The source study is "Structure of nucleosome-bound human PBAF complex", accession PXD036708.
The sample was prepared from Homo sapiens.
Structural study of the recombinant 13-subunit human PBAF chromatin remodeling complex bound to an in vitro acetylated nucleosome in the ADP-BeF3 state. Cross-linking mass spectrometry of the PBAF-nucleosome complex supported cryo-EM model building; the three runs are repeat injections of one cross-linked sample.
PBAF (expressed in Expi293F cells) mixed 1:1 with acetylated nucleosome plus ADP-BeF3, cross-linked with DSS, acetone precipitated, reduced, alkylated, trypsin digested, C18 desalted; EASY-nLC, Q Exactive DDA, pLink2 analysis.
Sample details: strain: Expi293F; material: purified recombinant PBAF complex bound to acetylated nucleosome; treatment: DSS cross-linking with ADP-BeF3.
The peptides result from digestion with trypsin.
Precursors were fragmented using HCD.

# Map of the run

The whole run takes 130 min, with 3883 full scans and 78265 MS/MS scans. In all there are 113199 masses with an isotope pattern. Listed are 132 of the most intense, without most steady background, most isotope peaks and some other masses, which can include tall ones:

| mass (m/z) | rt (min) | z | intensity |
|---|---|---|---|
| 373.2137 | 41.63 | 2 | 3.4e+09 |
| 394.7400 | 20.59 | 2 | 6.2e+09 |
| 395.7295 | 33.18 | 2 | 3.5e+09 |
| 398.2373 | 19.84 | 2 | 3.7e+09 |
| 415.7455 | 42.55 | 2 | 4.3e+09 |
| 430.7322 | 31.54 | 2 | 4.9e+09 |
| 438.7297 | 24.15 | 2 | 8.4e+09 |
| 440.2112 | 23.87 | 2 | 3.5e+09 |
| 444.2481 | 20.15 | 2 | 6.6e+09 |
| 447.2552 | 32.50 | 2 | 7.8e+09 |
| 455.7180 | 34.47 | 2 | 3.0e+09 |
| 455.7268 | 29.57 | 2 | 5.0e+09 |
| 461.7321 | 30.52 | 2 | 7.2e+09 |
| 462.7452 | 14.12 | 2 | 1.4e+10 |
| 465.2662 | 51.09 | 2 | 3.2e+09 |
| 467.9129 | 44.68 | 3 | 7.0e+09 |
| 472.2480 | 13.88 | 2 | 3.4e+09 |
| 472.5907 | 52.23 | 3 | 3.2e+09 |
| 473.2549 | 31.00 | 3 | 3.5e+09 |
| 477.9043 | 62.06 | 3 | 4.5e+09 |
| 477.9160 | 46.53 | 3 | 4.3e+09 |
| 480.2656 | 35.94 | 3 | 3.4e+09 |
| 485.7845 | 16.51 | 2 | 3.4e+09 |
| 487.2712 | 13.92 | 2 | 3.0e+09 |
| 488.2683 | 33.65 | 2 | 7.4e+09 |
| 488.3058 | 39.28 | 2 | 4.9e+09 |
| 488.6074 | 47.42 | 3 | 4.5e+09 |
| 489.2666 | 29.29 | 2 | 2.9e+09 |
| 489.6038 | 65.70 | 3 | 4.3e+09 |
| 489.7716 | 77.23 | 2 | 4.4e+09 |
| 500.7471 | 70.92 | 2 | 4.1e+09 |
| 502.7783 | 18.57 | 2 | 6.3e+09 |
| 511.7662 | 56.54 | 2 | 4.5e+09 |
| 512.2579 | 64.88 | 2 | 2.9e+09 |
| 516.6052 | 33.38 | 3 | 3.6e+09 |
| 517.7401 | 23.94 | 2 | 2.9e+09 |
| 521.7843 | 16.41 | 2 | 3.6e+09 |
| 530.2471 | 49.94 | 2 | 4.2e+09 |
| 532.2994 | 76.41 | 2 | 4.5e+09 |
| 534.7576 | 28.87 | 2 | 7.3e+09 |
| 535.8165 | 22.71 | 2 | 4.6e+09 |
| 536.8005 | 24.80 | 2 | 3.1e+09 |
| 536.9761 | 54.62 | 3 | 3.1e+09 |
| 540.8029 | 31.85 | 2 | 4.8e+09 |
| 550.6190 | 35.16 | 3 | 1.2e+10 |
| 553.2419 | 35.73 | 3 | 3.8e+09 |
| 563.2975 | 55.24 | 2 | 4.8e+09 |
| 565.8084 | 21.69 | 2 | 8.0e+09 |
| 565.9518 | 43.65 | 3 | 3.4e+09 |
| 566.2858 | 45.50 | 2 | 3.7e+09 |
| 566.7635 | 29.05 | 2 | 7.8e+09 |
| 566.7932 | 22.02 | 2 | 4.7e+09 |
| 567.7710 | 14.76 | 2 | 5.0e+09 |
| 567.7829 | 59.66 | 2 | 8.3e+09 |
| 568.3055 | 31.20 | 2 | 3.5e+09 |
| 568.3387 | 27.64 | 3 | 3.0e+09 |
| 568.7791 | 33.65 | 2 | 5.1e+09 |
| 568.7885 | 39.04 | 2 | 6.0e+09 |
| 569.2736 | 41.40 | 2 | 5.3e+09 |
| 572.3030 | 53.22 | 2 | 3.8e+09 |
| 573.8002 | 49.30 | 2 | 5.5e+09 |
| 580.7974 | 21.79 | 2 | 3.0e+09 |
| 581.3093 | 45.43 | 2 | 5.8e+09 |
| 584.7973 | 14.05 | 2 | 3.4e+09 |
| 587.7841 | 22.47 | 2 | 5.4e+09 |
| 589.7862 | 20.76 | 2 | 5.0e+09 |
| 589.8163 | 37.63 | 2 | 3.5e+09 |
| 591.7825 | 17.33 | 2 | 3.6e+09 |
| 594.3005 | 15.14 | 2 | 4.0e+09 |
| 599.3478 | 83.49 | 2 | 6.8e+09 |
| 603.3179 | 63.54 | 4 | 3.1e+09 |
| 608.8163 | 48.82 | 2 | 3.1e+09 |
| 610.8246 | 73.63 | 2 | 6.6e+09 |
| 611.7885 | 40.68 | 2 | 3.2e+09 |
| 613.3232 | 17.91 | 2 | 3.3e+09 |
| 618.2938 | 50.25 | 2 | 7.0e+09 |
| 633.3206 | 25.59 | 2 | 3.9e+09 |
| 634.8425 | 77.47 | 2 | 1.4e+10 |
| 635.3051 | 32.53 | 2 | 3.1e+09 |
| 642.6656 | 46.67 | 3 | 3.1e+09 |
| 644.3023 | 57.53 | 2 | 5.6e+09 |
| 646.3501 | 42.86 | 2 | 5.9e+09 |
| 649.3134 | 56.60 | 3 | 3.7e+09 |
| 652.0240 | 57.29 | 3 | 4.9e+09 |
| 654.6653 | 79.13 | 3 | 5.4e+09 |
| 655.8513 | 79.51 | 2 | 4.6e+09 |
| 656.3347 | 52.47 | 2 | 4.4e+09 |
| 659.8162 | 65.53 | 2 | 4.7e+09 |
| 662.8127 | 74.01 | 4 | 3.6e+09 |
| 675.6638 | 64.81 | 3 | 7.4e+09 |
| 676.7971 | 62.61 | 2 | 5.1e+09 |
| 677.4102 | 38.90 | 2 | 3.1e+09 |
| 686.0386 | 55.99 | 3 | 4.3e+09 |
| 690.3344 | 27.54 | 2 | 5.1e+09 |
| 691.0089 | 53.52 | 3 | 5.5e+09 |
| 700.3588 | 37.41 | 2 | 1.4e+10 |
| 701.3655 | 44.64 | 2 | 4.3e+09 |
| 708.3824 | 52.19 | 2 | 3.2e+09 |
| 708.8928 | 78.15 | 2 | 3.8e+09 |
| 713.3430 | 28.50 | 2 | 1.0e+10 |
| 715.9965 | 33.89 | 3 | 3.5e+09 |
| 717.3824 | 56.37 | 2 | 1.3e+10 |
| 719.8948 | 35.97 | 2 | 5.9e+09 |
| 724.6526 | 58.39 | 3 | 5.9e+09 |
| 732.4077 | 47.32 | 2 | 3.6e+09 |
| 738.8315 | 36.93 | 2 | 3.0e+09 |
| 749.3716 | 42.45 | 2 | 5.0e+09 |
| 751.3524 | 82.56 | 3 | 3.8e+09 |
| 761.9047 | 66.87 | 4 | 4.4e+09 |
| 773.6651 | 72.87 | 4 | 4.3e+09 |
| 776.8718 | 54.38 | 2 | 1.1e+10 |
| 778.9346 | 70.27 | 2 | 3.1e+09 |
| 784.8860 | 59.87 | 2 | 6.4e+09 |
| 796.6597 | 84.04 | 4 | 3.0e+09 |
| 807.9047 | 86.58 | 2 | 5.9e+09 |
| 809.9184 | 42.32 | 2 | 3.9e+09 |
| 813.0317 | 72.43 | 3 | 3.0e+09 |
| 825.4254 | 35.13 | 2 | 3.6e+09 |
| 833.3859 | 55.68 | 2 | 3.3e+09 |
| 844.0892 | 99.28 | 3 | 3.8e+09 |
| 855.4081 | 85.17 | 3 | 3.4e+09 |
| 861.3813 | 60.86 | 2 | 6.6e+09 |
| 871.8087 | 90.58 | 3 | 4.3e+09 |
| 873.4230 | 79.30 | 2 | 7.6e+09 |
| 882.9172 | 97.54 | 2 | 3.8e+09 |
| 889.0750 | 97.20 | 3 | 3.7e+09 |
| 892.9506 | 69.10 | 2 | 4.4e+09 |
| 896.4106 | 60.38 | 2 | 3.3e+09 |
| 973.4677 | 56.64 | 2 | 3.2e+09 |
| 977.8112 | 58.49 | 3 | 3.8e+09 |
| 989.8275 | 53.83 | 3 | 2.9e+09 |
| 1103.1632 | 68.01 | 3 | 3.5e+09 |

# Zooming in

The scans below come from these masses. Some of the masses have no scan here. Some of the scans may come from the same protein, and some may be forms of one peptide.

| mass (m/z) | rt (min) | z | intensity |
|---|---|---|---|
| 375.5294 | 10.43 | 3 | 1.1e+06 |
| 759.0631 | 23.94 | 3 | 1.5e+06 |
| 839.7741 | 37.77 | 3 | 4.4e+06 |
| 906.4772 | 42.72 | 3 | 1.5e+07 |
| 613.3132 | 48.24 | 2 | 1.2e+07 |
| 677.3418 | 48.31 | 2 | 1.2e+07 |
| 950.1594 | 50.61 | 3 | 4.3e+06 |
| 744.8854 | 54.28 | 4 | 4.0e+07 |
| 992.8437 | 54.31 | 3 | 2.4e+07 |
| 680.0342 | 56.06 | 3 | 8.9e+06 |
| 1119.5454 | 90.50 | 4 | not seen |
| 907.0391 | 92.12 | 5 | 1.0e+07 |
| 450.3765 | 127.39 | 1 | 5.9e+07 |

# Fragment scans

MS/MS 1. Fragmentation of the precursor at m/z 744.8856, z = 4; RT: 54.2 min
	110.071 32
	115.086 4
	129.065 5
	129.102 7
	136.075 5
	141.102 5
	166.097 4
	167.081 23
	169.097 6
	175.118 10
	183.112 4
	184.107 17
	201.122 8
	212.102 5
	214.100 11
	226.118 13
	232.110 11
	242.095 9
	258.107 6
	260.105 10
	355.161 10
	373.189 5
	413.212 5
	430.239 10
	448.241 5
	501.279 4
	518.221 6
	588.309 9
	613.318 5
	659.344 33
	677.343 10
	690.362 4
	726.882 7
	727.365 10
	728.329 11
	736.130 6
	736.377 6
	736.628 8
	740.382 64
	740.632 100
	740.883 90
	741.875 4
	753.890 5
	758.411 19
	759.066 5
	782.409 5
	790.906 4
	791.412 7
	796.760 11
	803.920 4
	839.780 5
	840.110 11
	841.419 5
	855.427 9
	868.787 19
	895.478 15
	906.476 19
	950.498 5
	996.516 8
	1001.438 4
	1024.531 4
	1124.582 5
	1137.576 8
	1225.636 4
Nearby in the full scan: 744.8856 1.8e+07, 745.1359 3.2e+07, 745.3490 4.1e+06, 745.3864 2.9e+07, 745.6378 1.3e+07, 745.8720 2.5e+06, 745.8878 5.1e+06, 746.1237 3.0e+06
Candidate peptides:
1. QMLSEIRPQAIEQVQTQTHVASAPASR	high
Ion assignments:
y(1)	175.12
y(4)	430.24
y(5)	501.28
y(6)	588.31
y(7)	659.34
y(8)	758.41
y(9)	895.48
y(9)(2+)	448.24
y(10)	996.52
y(11)	1124.58
y(12)	1225.64
y(12)(2+)	613.32
y(13)(2+)	677.34
y(14)(2+)	726.88
y(15)(2+)	790.91
y(16)(2+)	855.43
y(21)(3+)	759.07
y(22)(3+)	796.76
y(23)(3+)	839.78
y(24)(3+)	868.79
y(25)(3+)	906.48
b(2)	260.11
b(3)	373.19
b(19)(3+)	740.38
y(4)-NH3	413.21
y(15)-NH3(2+)	782.41
b(2)-H2O	242.10
b(7)-NH3	841.42
b(10)-NH3	1137.58
b(12)-NH3(2+)	690.36
b(13)-H2O(2+)	753.89
b(14)-NH3(2+)	803.92
a(2)	232.11
p-NH3(4+)	740.63
internal-AP-CO	141.10
internal-AP	169.10
internal-LS-H2O	183.11
internal-LS	201.12
internal-PQ	226.12
internal-EQ	258.11
immonium H	110.07
p-NH3(4+) isotope	740.88
y(15)(2+) isotope	791.41
y(23)(3+) isotope	840.11

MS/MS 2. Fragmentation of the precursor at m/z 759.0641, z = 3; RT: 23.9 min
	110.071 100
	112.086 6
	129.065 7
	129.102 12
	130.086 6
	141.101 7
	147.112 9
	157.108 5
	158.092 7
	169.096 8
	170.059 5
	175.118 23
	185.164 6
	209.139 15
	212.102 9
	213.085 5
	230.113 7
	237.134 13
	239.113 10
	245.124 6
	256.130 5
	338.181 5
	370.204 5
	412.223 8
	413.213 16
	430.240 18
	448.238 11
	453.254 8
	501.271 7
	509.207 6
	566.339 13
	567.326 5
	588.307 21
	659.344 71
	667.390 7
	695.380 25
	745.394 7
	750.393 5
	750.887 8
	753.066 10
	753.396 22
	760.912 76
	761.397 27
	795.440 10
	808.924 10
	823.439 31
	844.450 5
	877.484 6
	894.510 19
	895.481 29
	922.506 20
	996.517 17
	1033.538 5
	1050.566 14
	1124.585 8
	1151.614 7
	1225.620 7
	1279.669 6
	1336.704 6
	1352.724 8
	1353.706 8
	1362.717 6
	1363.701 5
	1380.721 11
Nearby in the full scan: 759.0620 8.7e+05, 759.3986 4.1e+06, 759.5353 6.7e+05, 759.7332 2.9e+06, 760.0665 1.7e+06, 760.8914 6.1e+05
Compared with scan 1, this peptide measures about 701.34 Da lighter. Recurring here: scan 1's y(4), y(5), y(6), y(7), y(9)(2+), y(10), y(11) and y(12).
Candidate peptides:
1. RPQAIEQVQTQTHVASAPASR	high
Ion assignments:
y(1)	175.12
y(4)	430.24
y(5)	501.27
y(6)	588.31
y(7)	659.34
y(9)(2+)	448.24
y(10)	996.52
y(11)	1124.59
y(12)	1225.62
b(4)	453.25
b(5)	566.34
b(6)	695.38
b(7)	823.44
b(7)(2+)	412.22
b(8)	922.51
b(9)	1050.57
b(10)	1151.61
b(11)	1279.67
b(12)	1380.72
b(14)(2+)	808.92
b(15)(2+)	844.45
y(1)-H2O	157.11
y(1)-NH3	158.09
y(2)-NH3	245.12
y(4)-NH3	413.21
b(2)-NH3	237.13
b(9)-NH3	1033.54
b(12)-H2O	1362.72
b(12)-NH3	1363.70
b(13)-H2O(2+)	750.39
a(6)	667.39
a(7)	795.44
a(8)	894.51
a(12)	1352.72
p-H2O(3+)	753.07
p-NH3(3+)	753.40
internal-AP-CO	141.10
internal-AP	169.10
internal-QT-H2O	212.10
internal-QT	230.11
internal-TH	239.11
internal-SAP	256.13
internal-THV	338.18
immonium H	110.07
immonium R-NH3	112.09

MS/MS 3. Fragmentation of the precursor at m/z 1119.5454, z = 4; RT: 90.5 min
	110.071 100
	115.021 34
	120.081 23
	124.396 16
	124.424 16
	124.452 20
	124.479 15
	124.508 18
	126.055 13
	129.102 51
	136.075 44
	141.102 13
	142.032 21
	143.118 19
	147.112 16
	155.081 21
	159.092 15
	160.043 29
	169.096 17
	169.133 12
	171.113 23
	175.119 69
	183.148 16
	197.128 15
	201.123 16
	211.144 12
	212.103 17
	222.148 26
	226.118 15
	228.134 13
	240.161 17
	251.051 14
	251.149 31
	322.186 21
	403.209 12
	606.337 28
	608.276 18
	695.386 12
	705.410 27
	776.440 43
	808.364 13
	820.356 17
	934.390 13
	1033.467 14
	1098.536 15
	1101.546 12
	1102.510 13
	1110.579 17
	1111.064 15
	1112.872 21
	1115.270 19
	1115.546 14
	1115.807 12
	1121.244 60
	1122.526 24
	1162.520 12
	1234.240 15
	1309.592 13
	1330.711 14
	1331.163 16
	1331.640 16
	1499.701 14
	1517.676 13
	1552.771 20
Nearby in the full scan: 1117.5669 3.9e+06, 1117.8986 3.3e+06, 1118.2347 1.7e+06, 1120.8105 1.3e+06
Candidate peptides:
1. AVVAQHVAPPPGIVEIDSEKFAC[Carbamidomethyl]QWLNAHFEVNPDC[Carbamidomethyl]SVSR picked at isotope +1	fairly high
Ion assignments:
y(1)	175.12
y(5)	608.28
y(7)	820.36
y(8)	934.39
y(9)	1033.47
y(10)	1162.52
y(11)	1309.59
y(13)	1517.68
b(2)	171.11
b(6)	606.34
b(7)	705.41
b(8)	776.44
a(2)	143.12
immonium H	110.07
immonium F	120.08
immonium W	159.09

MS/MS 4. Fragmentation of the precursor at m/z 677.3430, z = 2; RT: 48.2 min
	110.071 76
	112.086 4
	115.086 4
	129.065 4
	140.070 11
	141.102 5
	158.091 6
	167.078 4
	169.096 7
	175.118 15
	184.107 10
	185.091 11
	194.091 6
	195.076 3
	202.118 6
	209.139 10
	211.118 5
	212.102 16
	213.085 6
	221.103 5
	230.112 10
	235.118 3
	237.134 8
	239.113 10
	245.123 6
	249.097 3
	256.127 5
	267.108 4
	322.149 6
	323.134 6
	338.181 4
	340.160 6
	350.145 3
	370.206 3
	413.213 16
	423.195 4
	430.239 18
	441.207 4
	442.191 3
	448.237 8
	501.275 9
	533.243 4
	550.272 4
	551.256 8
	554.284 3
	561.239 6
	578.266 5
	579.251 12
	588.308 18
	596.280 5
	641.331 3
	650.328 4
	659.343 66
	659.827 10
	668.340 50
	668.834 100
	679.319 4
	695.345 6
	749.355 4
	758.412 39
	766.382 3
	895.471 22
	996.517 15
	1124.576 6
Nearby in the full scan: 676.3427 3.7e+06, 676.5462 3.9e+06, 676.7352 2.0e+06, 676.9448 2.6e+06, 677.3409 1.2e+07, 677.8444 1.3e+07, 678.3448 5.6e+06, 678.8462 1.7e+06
Compared with scan 2, this peptide measures about 921.50 Da lighter. Recurring here: that scan's y(1), y(4), y(5), y(6), y(7), y(9)(2+), y(10) and y(11). Shifted by that mass: that scan's b(10) to 230.11 (b(2) here).
Candidate peptides:
1. QTQTHVASAPASR	high
Ion assignments:
y(1)	175.12
y(4)	430.24
y(5)	501.28
y(6)	588.31
y(7)	659.34
y(8)	758.41
y(9)	895.47
y(9)(2+)	448.24
y(10)	996.52
y(11)	1124.58
b(2)	230.11
b(5)	596.28
b(6)	695.35
b(7)	766.38
y(1)-NH3	158.09
y(2)-NH3	245.12
y(4)-NH3	413.21
y(7)-H2O	641.33
b(2)-H2O	212.10
b(2)-NH3	213.09
b(3)-H2O	340.16
b(4)-H2O	441.21
b(4)-NH3	442.19
b(5)-H2O	578.27
b(5)-NH3	579.25
b(7)-NH3	749.36
a(2)	202.12
p-H2O(2+)	668.34
p-NH3(2+)	668.83
internal-AP-CO	141.10
internal-AP	169.10
internal-HV-CO	209.14
internal-TH-CO	211.12
internal-TH-H2O	221.10
internal-HV	237.13
internal-TH	239.11
internal-SAP	256.13
internal-THV	338.18
immonium H	110.07
immonium R-NH3	112.09

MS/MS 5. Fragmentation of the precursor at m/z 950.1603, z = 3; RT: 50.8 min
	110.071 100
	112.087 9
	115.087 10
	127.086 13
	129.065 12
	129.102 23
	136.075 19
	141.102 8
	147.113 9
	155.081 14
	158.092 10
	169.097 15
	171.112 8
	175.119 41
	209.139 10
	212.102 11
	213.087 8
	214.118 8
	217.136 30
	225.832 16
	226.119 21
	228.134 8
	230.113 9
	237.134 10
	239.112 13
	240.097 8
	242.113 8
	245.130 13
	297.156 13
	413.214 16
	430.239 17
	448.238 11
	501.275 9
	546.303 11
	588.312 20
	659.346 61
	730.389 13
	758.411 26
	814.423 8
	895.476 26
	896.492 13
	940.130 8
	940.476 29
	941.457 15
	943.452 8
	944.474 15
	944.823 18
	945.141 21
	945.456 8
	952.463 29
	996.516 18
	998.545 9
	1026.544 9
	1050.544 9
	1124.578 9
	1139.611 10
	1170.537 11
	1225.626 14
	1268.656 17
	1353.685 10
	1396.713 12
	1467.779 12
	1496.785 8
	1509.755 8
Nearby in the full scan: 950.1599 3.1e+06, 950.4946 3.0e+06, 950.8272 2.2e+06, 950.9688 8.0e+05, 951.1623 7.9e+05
Relative to scan 1, the neutral mass is about 128.05 Da lighter. Recurring here: scan 1's y(6), y(7), y(8), y(9), y(9)(2+), y(10), y(11) and y(12). Moved by the same mass: scan 1's b(3) to 245.13 (b(2) here).
Candidate peptides:
1. MLSEIRPQAIEQVQTQTHVASAPASR	high
Ion assignments:
y(1)	175.12
y(4)	430.24
y(5)	501.28
y(6)	588.31
y(7)	659.35
y(8)	758.41
y(9)	895.48
y(9)(2+)	448.24
y(10)	996.52
y(11)	1124.58
y(12)	1225.63
y(13)	1353.69
b(2)	245.13
b(6)	730.39
b(9)	1026.54
b(10)	1139.61
b(11)	1268.66
b(12)	1396.71
y(1)-NH3	158.09
y(4)-NH3	413.21
a(2)	217.14
a(9)	998.55
p-NH3(3+)	944.47
internal-AP-CO	141.10
internal-AP	169.10
internal-VA	171.11
internal-HV-CO	209.14
internal-QT-H2O	212.10
internal-PQ	226.12
internal-QV	228.13
internal-QT	230.11
internal-HV	237.13
internal-TH	239.11
internal-PQA	297.16
immonium H	110.07
immonium R-NH3	112.09

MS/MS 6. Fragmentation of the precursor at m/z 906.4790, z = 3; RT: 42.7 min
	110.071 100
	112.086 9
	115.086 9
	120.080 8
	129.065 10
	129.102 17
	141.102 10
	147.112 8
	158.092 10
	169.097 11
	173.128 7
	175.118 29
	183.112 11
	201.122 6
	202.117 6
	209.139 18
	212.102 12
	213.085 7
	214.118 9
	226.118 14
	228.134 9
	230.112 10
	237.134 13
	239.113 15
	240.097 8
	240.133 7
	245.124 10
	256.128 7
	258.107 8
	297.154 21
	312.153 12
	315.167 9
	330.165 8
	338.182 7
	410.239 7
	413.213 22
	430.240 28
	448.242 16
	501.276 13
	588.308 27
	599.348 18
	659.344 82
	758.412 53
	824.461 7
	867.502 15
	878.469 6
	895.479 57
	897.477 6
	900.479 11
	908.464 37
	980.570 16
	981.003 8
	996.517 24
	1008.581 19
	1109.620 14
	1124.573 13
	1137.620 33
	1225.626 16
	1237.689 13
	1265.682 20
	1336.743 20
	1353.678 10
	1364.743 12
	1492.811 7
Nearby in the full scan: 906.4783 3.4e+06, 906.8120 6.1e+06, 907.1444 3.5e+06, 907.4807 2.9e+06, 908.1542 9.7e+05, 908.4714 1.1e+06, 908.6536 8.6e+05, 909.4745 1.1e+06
Relative to scan 5, the neutral mass is about 131.04 Da lighter. Shared peaks include that scan's y(7), y(8), y(9), y(9)(2+), y(10), y(11), y(12) and y(13). Shifted by that mass: that scan's b(6) to 599.35 (b(5) here), b(10) to 1008.58 (b(9) here), b(11) to 1137.62 (b(10) here), b(12) to 1265.68 (b(11) here).
Candidate peptides:
1. LSEIRPQAIEQVQTQTHVASAPASR	high
Ion assignments:
y(1)	175.12
y(4)	430.24
y(5)	501.28
y(6)	588.31
y(7)	659.34
y(8)	758.41
y(9)	895.48
y(9)(2+)	448.24
y(10)	996.52
y(11)	1124.57
y(12)	1225.63
y(13)	1353.68
b(2)	201.12
b(3)	330.17
b(5)	599.35
b(7)	824.46
b(9)	1008.58
b(10)	1137.62
b(11)	1265.68
b(12)	1364.74
b(13)	1492.81
y(1)-NH3	158.09
y(2)-NH3	245.12
y(4)-NH3	413.21
b(2)-H2O	183.11
b(3)-H2O	312.15
b(8)-NH3	878.47
a(2)	173.13
a(11)	1237.69
p-H2O(3+)	900.48
internal-AP-CO	141.10
internal-AP	169.10
internal-QT-CO	202.12
internal-HV-CO	209.14
internal-QT-H2O	212.10
internal-PQ	226.12
internal-QV	228.13
internal-QT	230.11
internal-HV	237.13
internal-TH	239.11
internal-EQ-H2O	240.10
internal-APA	240.13
internal-SAP	256.13
internal-EQ	258.11
internal-PQA	297.15
internal-THV	338.18
internal-PQAI	410.24
immonium H	110.07
immonium R-NH3	112.09

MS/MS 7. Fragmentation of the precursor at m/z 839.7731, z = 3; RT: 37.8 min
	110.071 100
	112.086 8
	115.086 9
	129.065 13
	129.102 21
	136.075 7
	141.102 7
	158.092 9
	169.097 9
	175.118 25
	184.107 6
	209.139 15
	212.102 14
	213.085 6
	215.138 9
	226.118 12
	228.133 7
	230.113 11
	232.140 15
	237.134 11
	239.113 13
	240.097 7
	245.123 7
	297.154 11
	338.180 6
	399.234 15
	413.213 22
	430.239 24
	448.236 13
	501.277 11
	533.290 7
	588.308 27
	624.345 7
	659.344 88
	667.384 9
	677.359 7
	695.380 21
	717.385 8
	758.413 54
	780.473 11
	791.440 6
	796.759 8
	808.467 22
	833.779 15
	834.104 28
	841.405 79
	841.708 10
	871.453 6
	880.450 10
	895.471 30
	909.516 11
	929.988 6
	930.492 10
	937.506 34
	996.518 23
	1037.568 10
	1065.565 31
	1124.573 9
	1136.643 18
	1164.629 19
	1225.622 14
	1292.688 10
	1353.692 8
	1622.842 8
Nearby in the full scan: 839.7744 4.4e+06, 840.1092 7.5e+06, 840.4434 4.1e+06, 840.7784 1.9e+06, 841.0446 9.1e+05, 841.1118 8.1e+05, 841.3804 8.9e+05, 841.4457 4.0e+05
Relative to scan 6, the neutral mass is about 200.12 Da lighter. Recurring here: that scan's y(7), y(8), y(9), y(9)(2+), y(10), y(11), y(12) and y(13). Moved by the same mass: that scan's b(5) to 399.23 (b(3) here), b(7) to 624.35 (b(5) here), b(9) to 808.47 (b(7) here), b(10) to 937.51 (b(8) here), b(11) to 1065.57 (b(9) here).
Candidate peptides:
1. EIRPQAIEQVQTQTHVASAPASR	high
Ion assignments:
y(1)	175.12
y(4)	430.24
y(5)	501.28
y(6)	588.31
y(7)	659.34
y(8)	758.41
y(9)	895.47
y(9)(2+)	448.24
y(10)	996.52
y(11)	1124.57
y(12)	1225.62
y(13)	1353.69
y(22)(3+)	796.76
b(3)	399.23
b(5)	624.35
b(6)	695.38
b(7)	808.47
b(8)	937.51
b(9)	1065.57
b(9)(2+)	533.29
b(10)	1164.63
b(11)	1292.69
b(14)	1622.84
b(15)(2+)	880.45
b(16)(2+)	929.99
y(1)-NH3	158.09
y(2)-NH3	245.12
y(4)-NH3	413.21
b(7)-NH3	791.44
b(15)-H2O(2+)	871.45
a(2)	215.14
a(6)	667.38
a(7)	780.47
a(8)	909.52
a(9)	1037.57
a(10)	1136.64
p-NH3(3+)	834.10
internal-AP-CO	141.10
internal-AP	169.10
internal-HV-CO	209.14
internal-QT-H2O	212.10
internal-PQ	226.12
internal-QV	228.13
internal-QT	230.11
internal-HV	237.13
internal-TH	239.11
internal-PQA	297.15
internal-THV	338.18
immonium H	110.07
immonium R-NH3	112.09
b(16)(2+) isotope	930.49

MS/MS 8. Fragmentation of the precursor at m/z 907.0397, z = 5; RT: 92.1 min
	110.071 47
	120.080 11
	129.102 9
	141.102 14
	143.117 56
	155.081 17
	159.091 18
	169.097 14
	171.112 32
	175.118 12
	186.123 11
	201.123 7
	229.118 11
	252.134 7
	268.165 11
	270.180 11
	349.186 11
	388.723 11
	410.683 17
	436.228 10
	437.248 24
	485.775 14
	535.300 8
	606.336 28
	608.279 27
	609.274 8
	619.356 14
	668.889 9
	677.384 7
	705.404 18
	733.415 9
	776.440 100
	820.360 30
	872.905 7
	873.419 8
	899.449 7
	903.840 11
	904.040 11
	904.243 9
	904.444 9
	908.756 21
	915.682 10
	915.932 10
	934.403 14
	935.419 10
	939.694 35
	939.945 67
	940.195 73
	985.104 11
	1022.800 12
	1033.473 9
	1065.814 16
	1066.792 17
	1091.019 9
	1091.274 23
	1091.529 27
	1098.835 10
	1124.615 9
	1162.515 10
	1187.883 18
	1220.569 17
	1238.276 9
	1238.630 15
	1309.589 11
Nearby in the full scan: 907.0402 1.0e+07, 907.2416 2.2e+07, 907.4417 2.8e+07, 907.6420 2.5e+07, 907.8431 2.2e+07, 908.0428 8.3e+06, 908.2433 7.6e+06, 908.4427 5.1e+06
Candidate peptides:
1. AVVAQHVAPPPGIVEIDSEK[Carbamidomethyl]FAC[Carbamidomethyl]QWLNAHFEVNPDC[Carbamidomethyl]SVSR	low
2. AVVAQHVAPPPGIVEIDSE[Carbamidomethyl]KFAC[Carbamidomethyl]QWLNAHFEVNPDC[Carbamidomethyl]SVSR	very low
3. AVVAQHVAPPPGIVEID[Carbamidomethyl]SEKFAC[Carbamidomethyl]QWLNAHFEVNPDC[Carbamidomethyl]SVSR	very low
4. AVVAQHVAPPPGIVEIDSEKFAC[Carbamidomethyl]QWLNAH[Carbamidomethyl]FEVNPDC[Carbamidomethyl]SVSR	very low
Too few site-determining ions to place the modification firmly.
Ion assignments (best match):
y(1)	175.12
y(5)	608.28
y(7)	820.36
y(7)(2+)	410.68
y(8)	934.40
y(9)	1033.47
y(10)	1162.52
y(11)	1309.59
y(15)(2+)	872.91
y(24)(3+)	985.10
y(25)(3+)	1022.80
y(26)(3+)	1065.81
y(27)(3+)	1098.84
y(30)(3+)	1187.88
b(2)	171.11
b(3)	270.18
b(6)	606.34
b(7)	705.40
b(8)	776.44
b(8)(2+)	388.72
b(9)(2+)	437.25
b(10)(2+)	485.78
b(12)	1124.62
b(13)(2+)	619.36
b(14)(2+)	668.89
b(15)(2+)	733.42
a(2)	143.12
internal-AP-CO	141.10
internal-PG	155.08
internal-AP	169.10
internal-VE-CO	201.12
internal-VE	229.12
internal-PPG	252.13
internal-VAP	268.17
internal-PPPG	349.19
internal-VAQH	436.23
immonium H	110.07
immonium F	120.08
immonium W	159.09

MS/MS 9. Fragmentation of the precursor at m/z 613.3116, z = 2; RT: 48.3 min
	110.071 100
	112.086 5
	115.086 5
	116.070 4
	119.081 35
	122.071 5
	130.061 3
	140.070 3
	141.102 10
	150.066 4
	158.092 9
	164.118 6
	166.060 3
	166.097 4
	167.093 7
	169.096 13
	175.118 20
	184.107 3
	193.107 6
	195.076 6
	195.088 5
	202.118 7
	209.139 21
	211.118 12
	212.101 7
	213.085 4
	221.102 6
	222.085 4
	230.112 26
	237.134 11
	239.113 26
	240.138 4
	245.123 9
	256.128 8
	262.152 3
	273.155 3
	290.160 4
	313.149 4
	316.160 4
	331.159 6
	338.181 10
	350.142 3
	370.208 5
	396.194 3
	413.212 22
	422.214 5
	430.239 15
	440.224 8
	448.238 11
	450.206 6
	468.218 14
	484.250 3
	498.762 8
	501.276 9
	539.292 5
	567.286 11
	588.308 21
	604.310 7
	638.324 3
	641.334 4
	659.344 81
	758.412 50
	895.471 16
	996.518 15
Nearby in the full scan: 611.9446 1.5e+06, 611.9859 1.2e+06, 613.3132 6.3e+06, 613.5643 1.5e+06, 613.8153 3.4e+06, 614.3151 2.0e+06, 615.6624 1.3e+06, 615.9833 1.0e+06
Against scan 4, this peptide measures about 128.06 Da lighter. Shared peaks include scan 4's y(4), y(5), y(6), y(7), y(8), y(9), y(9)(2+) and y(10). Shifted by that mass: that scan's b(5) to 468.22 (b(4) here), b(6) to 567.29 (b(5) here), b(7) to 638.32 (b(6) here).
Candidate peptides:
1. TQTHVASAPASR	fairly high
Ion assignments:
y(1)	175.12
y(2)	262.15
y(4)	430.24
y(5)	501.28
y(6)	588.31
y(7)	659.34
y(8)	758.41
y(9)	895.47
y(9)(2+)	448.24
y(10)	996.52
y(10)(2+)	498.76
b(2)	230.11
b(3)	331.16
b(4)	468.22
b(5)	567.29
b(6)	638.32
y(1)-NH3	158.09
y(2)-NH3	245.12
y(3)-NH3	316.16
y(4)-NH3	413.21
y(5)-NH3	484.25
y(7)-H2O	641.33
b(2)-H2O	212.10
b(2)-NH3	213.09
b(3)-H2O	313.15
b(4)-H2O	450.21
a(2)	202.12
a(4)	440.22
a(5)	539.29
p-H2O(2+)	604.31
internal-AP-CO	141.10
internal-AP	169.10
internal-HV-CO	209.14
internal-TH-CO	211.12
internal-TH-H2O	221.10
internal-HV	237.13
internal-TH	239.11
internal-SAP	256.13
internal-THV	338.18
immonium H	110.07
immonium R-NH3	112.09

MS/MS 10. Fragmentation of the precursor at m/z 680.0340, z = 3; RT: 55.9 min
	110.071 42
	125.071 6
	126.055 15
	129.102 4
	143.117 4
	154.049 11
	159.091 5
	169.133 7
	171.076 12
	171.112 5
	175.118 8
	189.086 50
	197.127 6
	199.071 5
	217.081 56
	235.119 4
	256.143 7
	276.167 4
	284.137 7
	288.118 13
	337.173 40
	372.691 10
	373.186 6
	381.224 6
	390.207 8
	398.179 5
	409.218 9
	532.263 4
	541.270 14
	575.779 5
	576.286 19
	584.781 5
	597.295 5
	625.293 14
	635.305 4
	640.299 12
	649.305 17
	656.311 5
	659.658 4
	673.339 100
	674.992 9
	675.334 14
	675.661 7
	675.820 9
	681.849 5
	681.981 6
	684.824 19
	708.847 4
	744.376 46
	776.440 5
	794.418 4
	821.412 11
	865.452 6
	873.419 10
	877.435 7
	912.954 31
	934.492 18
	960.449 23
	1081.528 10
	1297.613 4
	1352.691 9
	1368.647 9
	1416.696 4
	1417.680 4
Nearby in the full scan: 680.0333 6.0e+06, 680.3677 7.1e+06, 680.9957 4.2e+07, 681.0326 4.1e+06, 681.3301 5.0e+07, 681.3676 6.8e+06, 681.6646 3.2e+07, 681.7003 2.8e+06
Candidate peptides: unidentified

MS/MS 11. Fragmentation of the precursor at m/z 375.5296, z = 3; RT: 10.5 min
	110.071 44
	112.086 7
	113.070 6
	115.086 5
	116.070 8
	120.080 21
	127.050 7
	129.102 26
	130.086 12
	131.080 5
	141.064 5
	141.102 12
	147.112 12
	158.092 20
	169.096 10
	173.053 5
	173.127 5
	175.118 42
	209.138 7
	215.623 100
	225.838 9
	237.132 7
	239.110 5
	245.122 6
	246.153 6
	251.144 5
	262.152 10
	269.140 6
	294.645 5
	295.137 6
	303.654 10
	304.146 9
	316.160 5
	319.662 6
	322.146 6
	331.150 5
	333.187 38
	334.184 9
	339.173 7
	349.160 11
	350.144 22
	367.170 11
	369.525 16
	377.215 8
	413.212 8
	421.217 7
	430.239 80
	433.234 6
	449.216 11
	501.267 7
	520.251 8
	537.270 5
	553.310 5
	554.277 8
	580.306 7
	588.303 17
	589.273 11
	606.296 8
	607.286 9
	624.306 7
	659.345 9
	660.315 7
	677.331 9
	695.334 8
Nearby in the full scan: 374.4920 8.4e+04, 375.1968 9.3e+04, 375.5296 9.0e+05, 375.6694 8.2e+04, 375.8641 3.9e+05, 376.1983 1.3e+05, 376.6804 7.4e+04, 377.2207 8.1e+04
Relative to scan 9, this peptide measures about 101.04 Da lighter. Shared peaks include that scan's y(1), y(2), y(4), y(6) and y(7). Moved by the same mass: scan 9's b(4) to 367.17 (b(3) here), b(6) to 537.27 (b(5) here).
Candidate peptides:
1. QTHVASAPASR	high
Ion assignments:
y(1)	175.12
y(2)	262.15
y(3)	333.19
y(4)	430.24
y(4)(2+)	215.62
y(5)(2+)	251.14
y(6)	588.30
y(7)	659.35
b(3)	367.17
b(5)	537.27
b(5)(2+)	269.14
b(6)	624.31
b(7)	695.33
y(1)-NH3	158.09
y(2)-NH3	245.12
y(3)-NH3	316.16
y(4)-NH3	413.21
b(3)-H2O	349.16
b(3)-NH3	350.14
b(4)-NH3	449.22
b(5)-NH3	520.25
b(6)-H2O	606.30
b(6)-NH3	607.29
b(6)-H2O(2+)	303.65
b(6)-NH3(2+)	304.15
b(7)-H2O	677.33
a(3)	339.17
p-H2O(3+)	369.53
internal-AP-CO	141.10
internal-AP	169.10
internal-HV-CO	209.14
internal-HV	237.13
immonium H	110.07
immonium R-NH3	112.09

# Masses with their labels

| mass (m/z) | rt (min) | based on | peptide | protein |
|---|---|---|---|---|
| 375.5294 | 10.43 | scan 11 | QTHVASAPASR | ARID2 |
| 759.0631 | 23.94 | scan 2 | RPQAIEQVQTQTHVASAPASR | ARID2 |
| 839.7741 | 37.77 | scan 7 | EIRPQAIEQVQTQTHVASAPASR | ARID2 |
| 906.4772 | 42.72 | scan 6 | LSEIRPQAIEQVQTQTHVASAPASR | ARID2 |
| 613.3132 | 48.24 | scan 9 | TQTHVASAPASR | ARID2 |
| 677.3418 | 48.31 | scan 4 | QTQTHVASAPASR | ARID2 |
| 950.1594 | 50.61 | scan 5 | MLSEIRPQAIEQVQTQTHVASAPASR | ARID2 |
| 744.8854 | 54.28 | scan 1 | QMLSEIRPQAIEQVQTQTHVASAPASR | ARID2 |
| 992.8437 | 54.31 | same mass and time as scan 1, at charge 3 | QMLSEIRPQAIEQVQTQTHVASAPASR | ARID2 |
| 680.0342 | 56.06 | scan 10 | unknown | - |
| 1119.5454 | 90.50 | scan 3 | AVVAQHVAPPPGIVEIDSEKFAC[Carbamidomethyl]QWLNAHFEVNPDC[Carbamidomethyl]SVSR picked at isotope +1 | ARID2 |
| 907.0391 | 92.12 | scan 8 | AVVAQHVAPPPGIVEIDSEK[Carbamidomethyl]FAC[Carbamidomethyl]QWLNAHFEVNPDC[Carbamidomethyl]SVSR (only a guess) | ARID2, if the peptide is right |
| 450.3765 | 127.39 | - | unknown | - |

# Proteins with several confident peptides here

- Scans 1, 2, 3, 4, 5, 6, 7, 9 and 11: 9 peptides of AT-rich interactive domain-containing protein 2 (ARID2, Q68CP9). These scans cover residues 476-542 of its 1835 residues. Scan 8 may belong here too.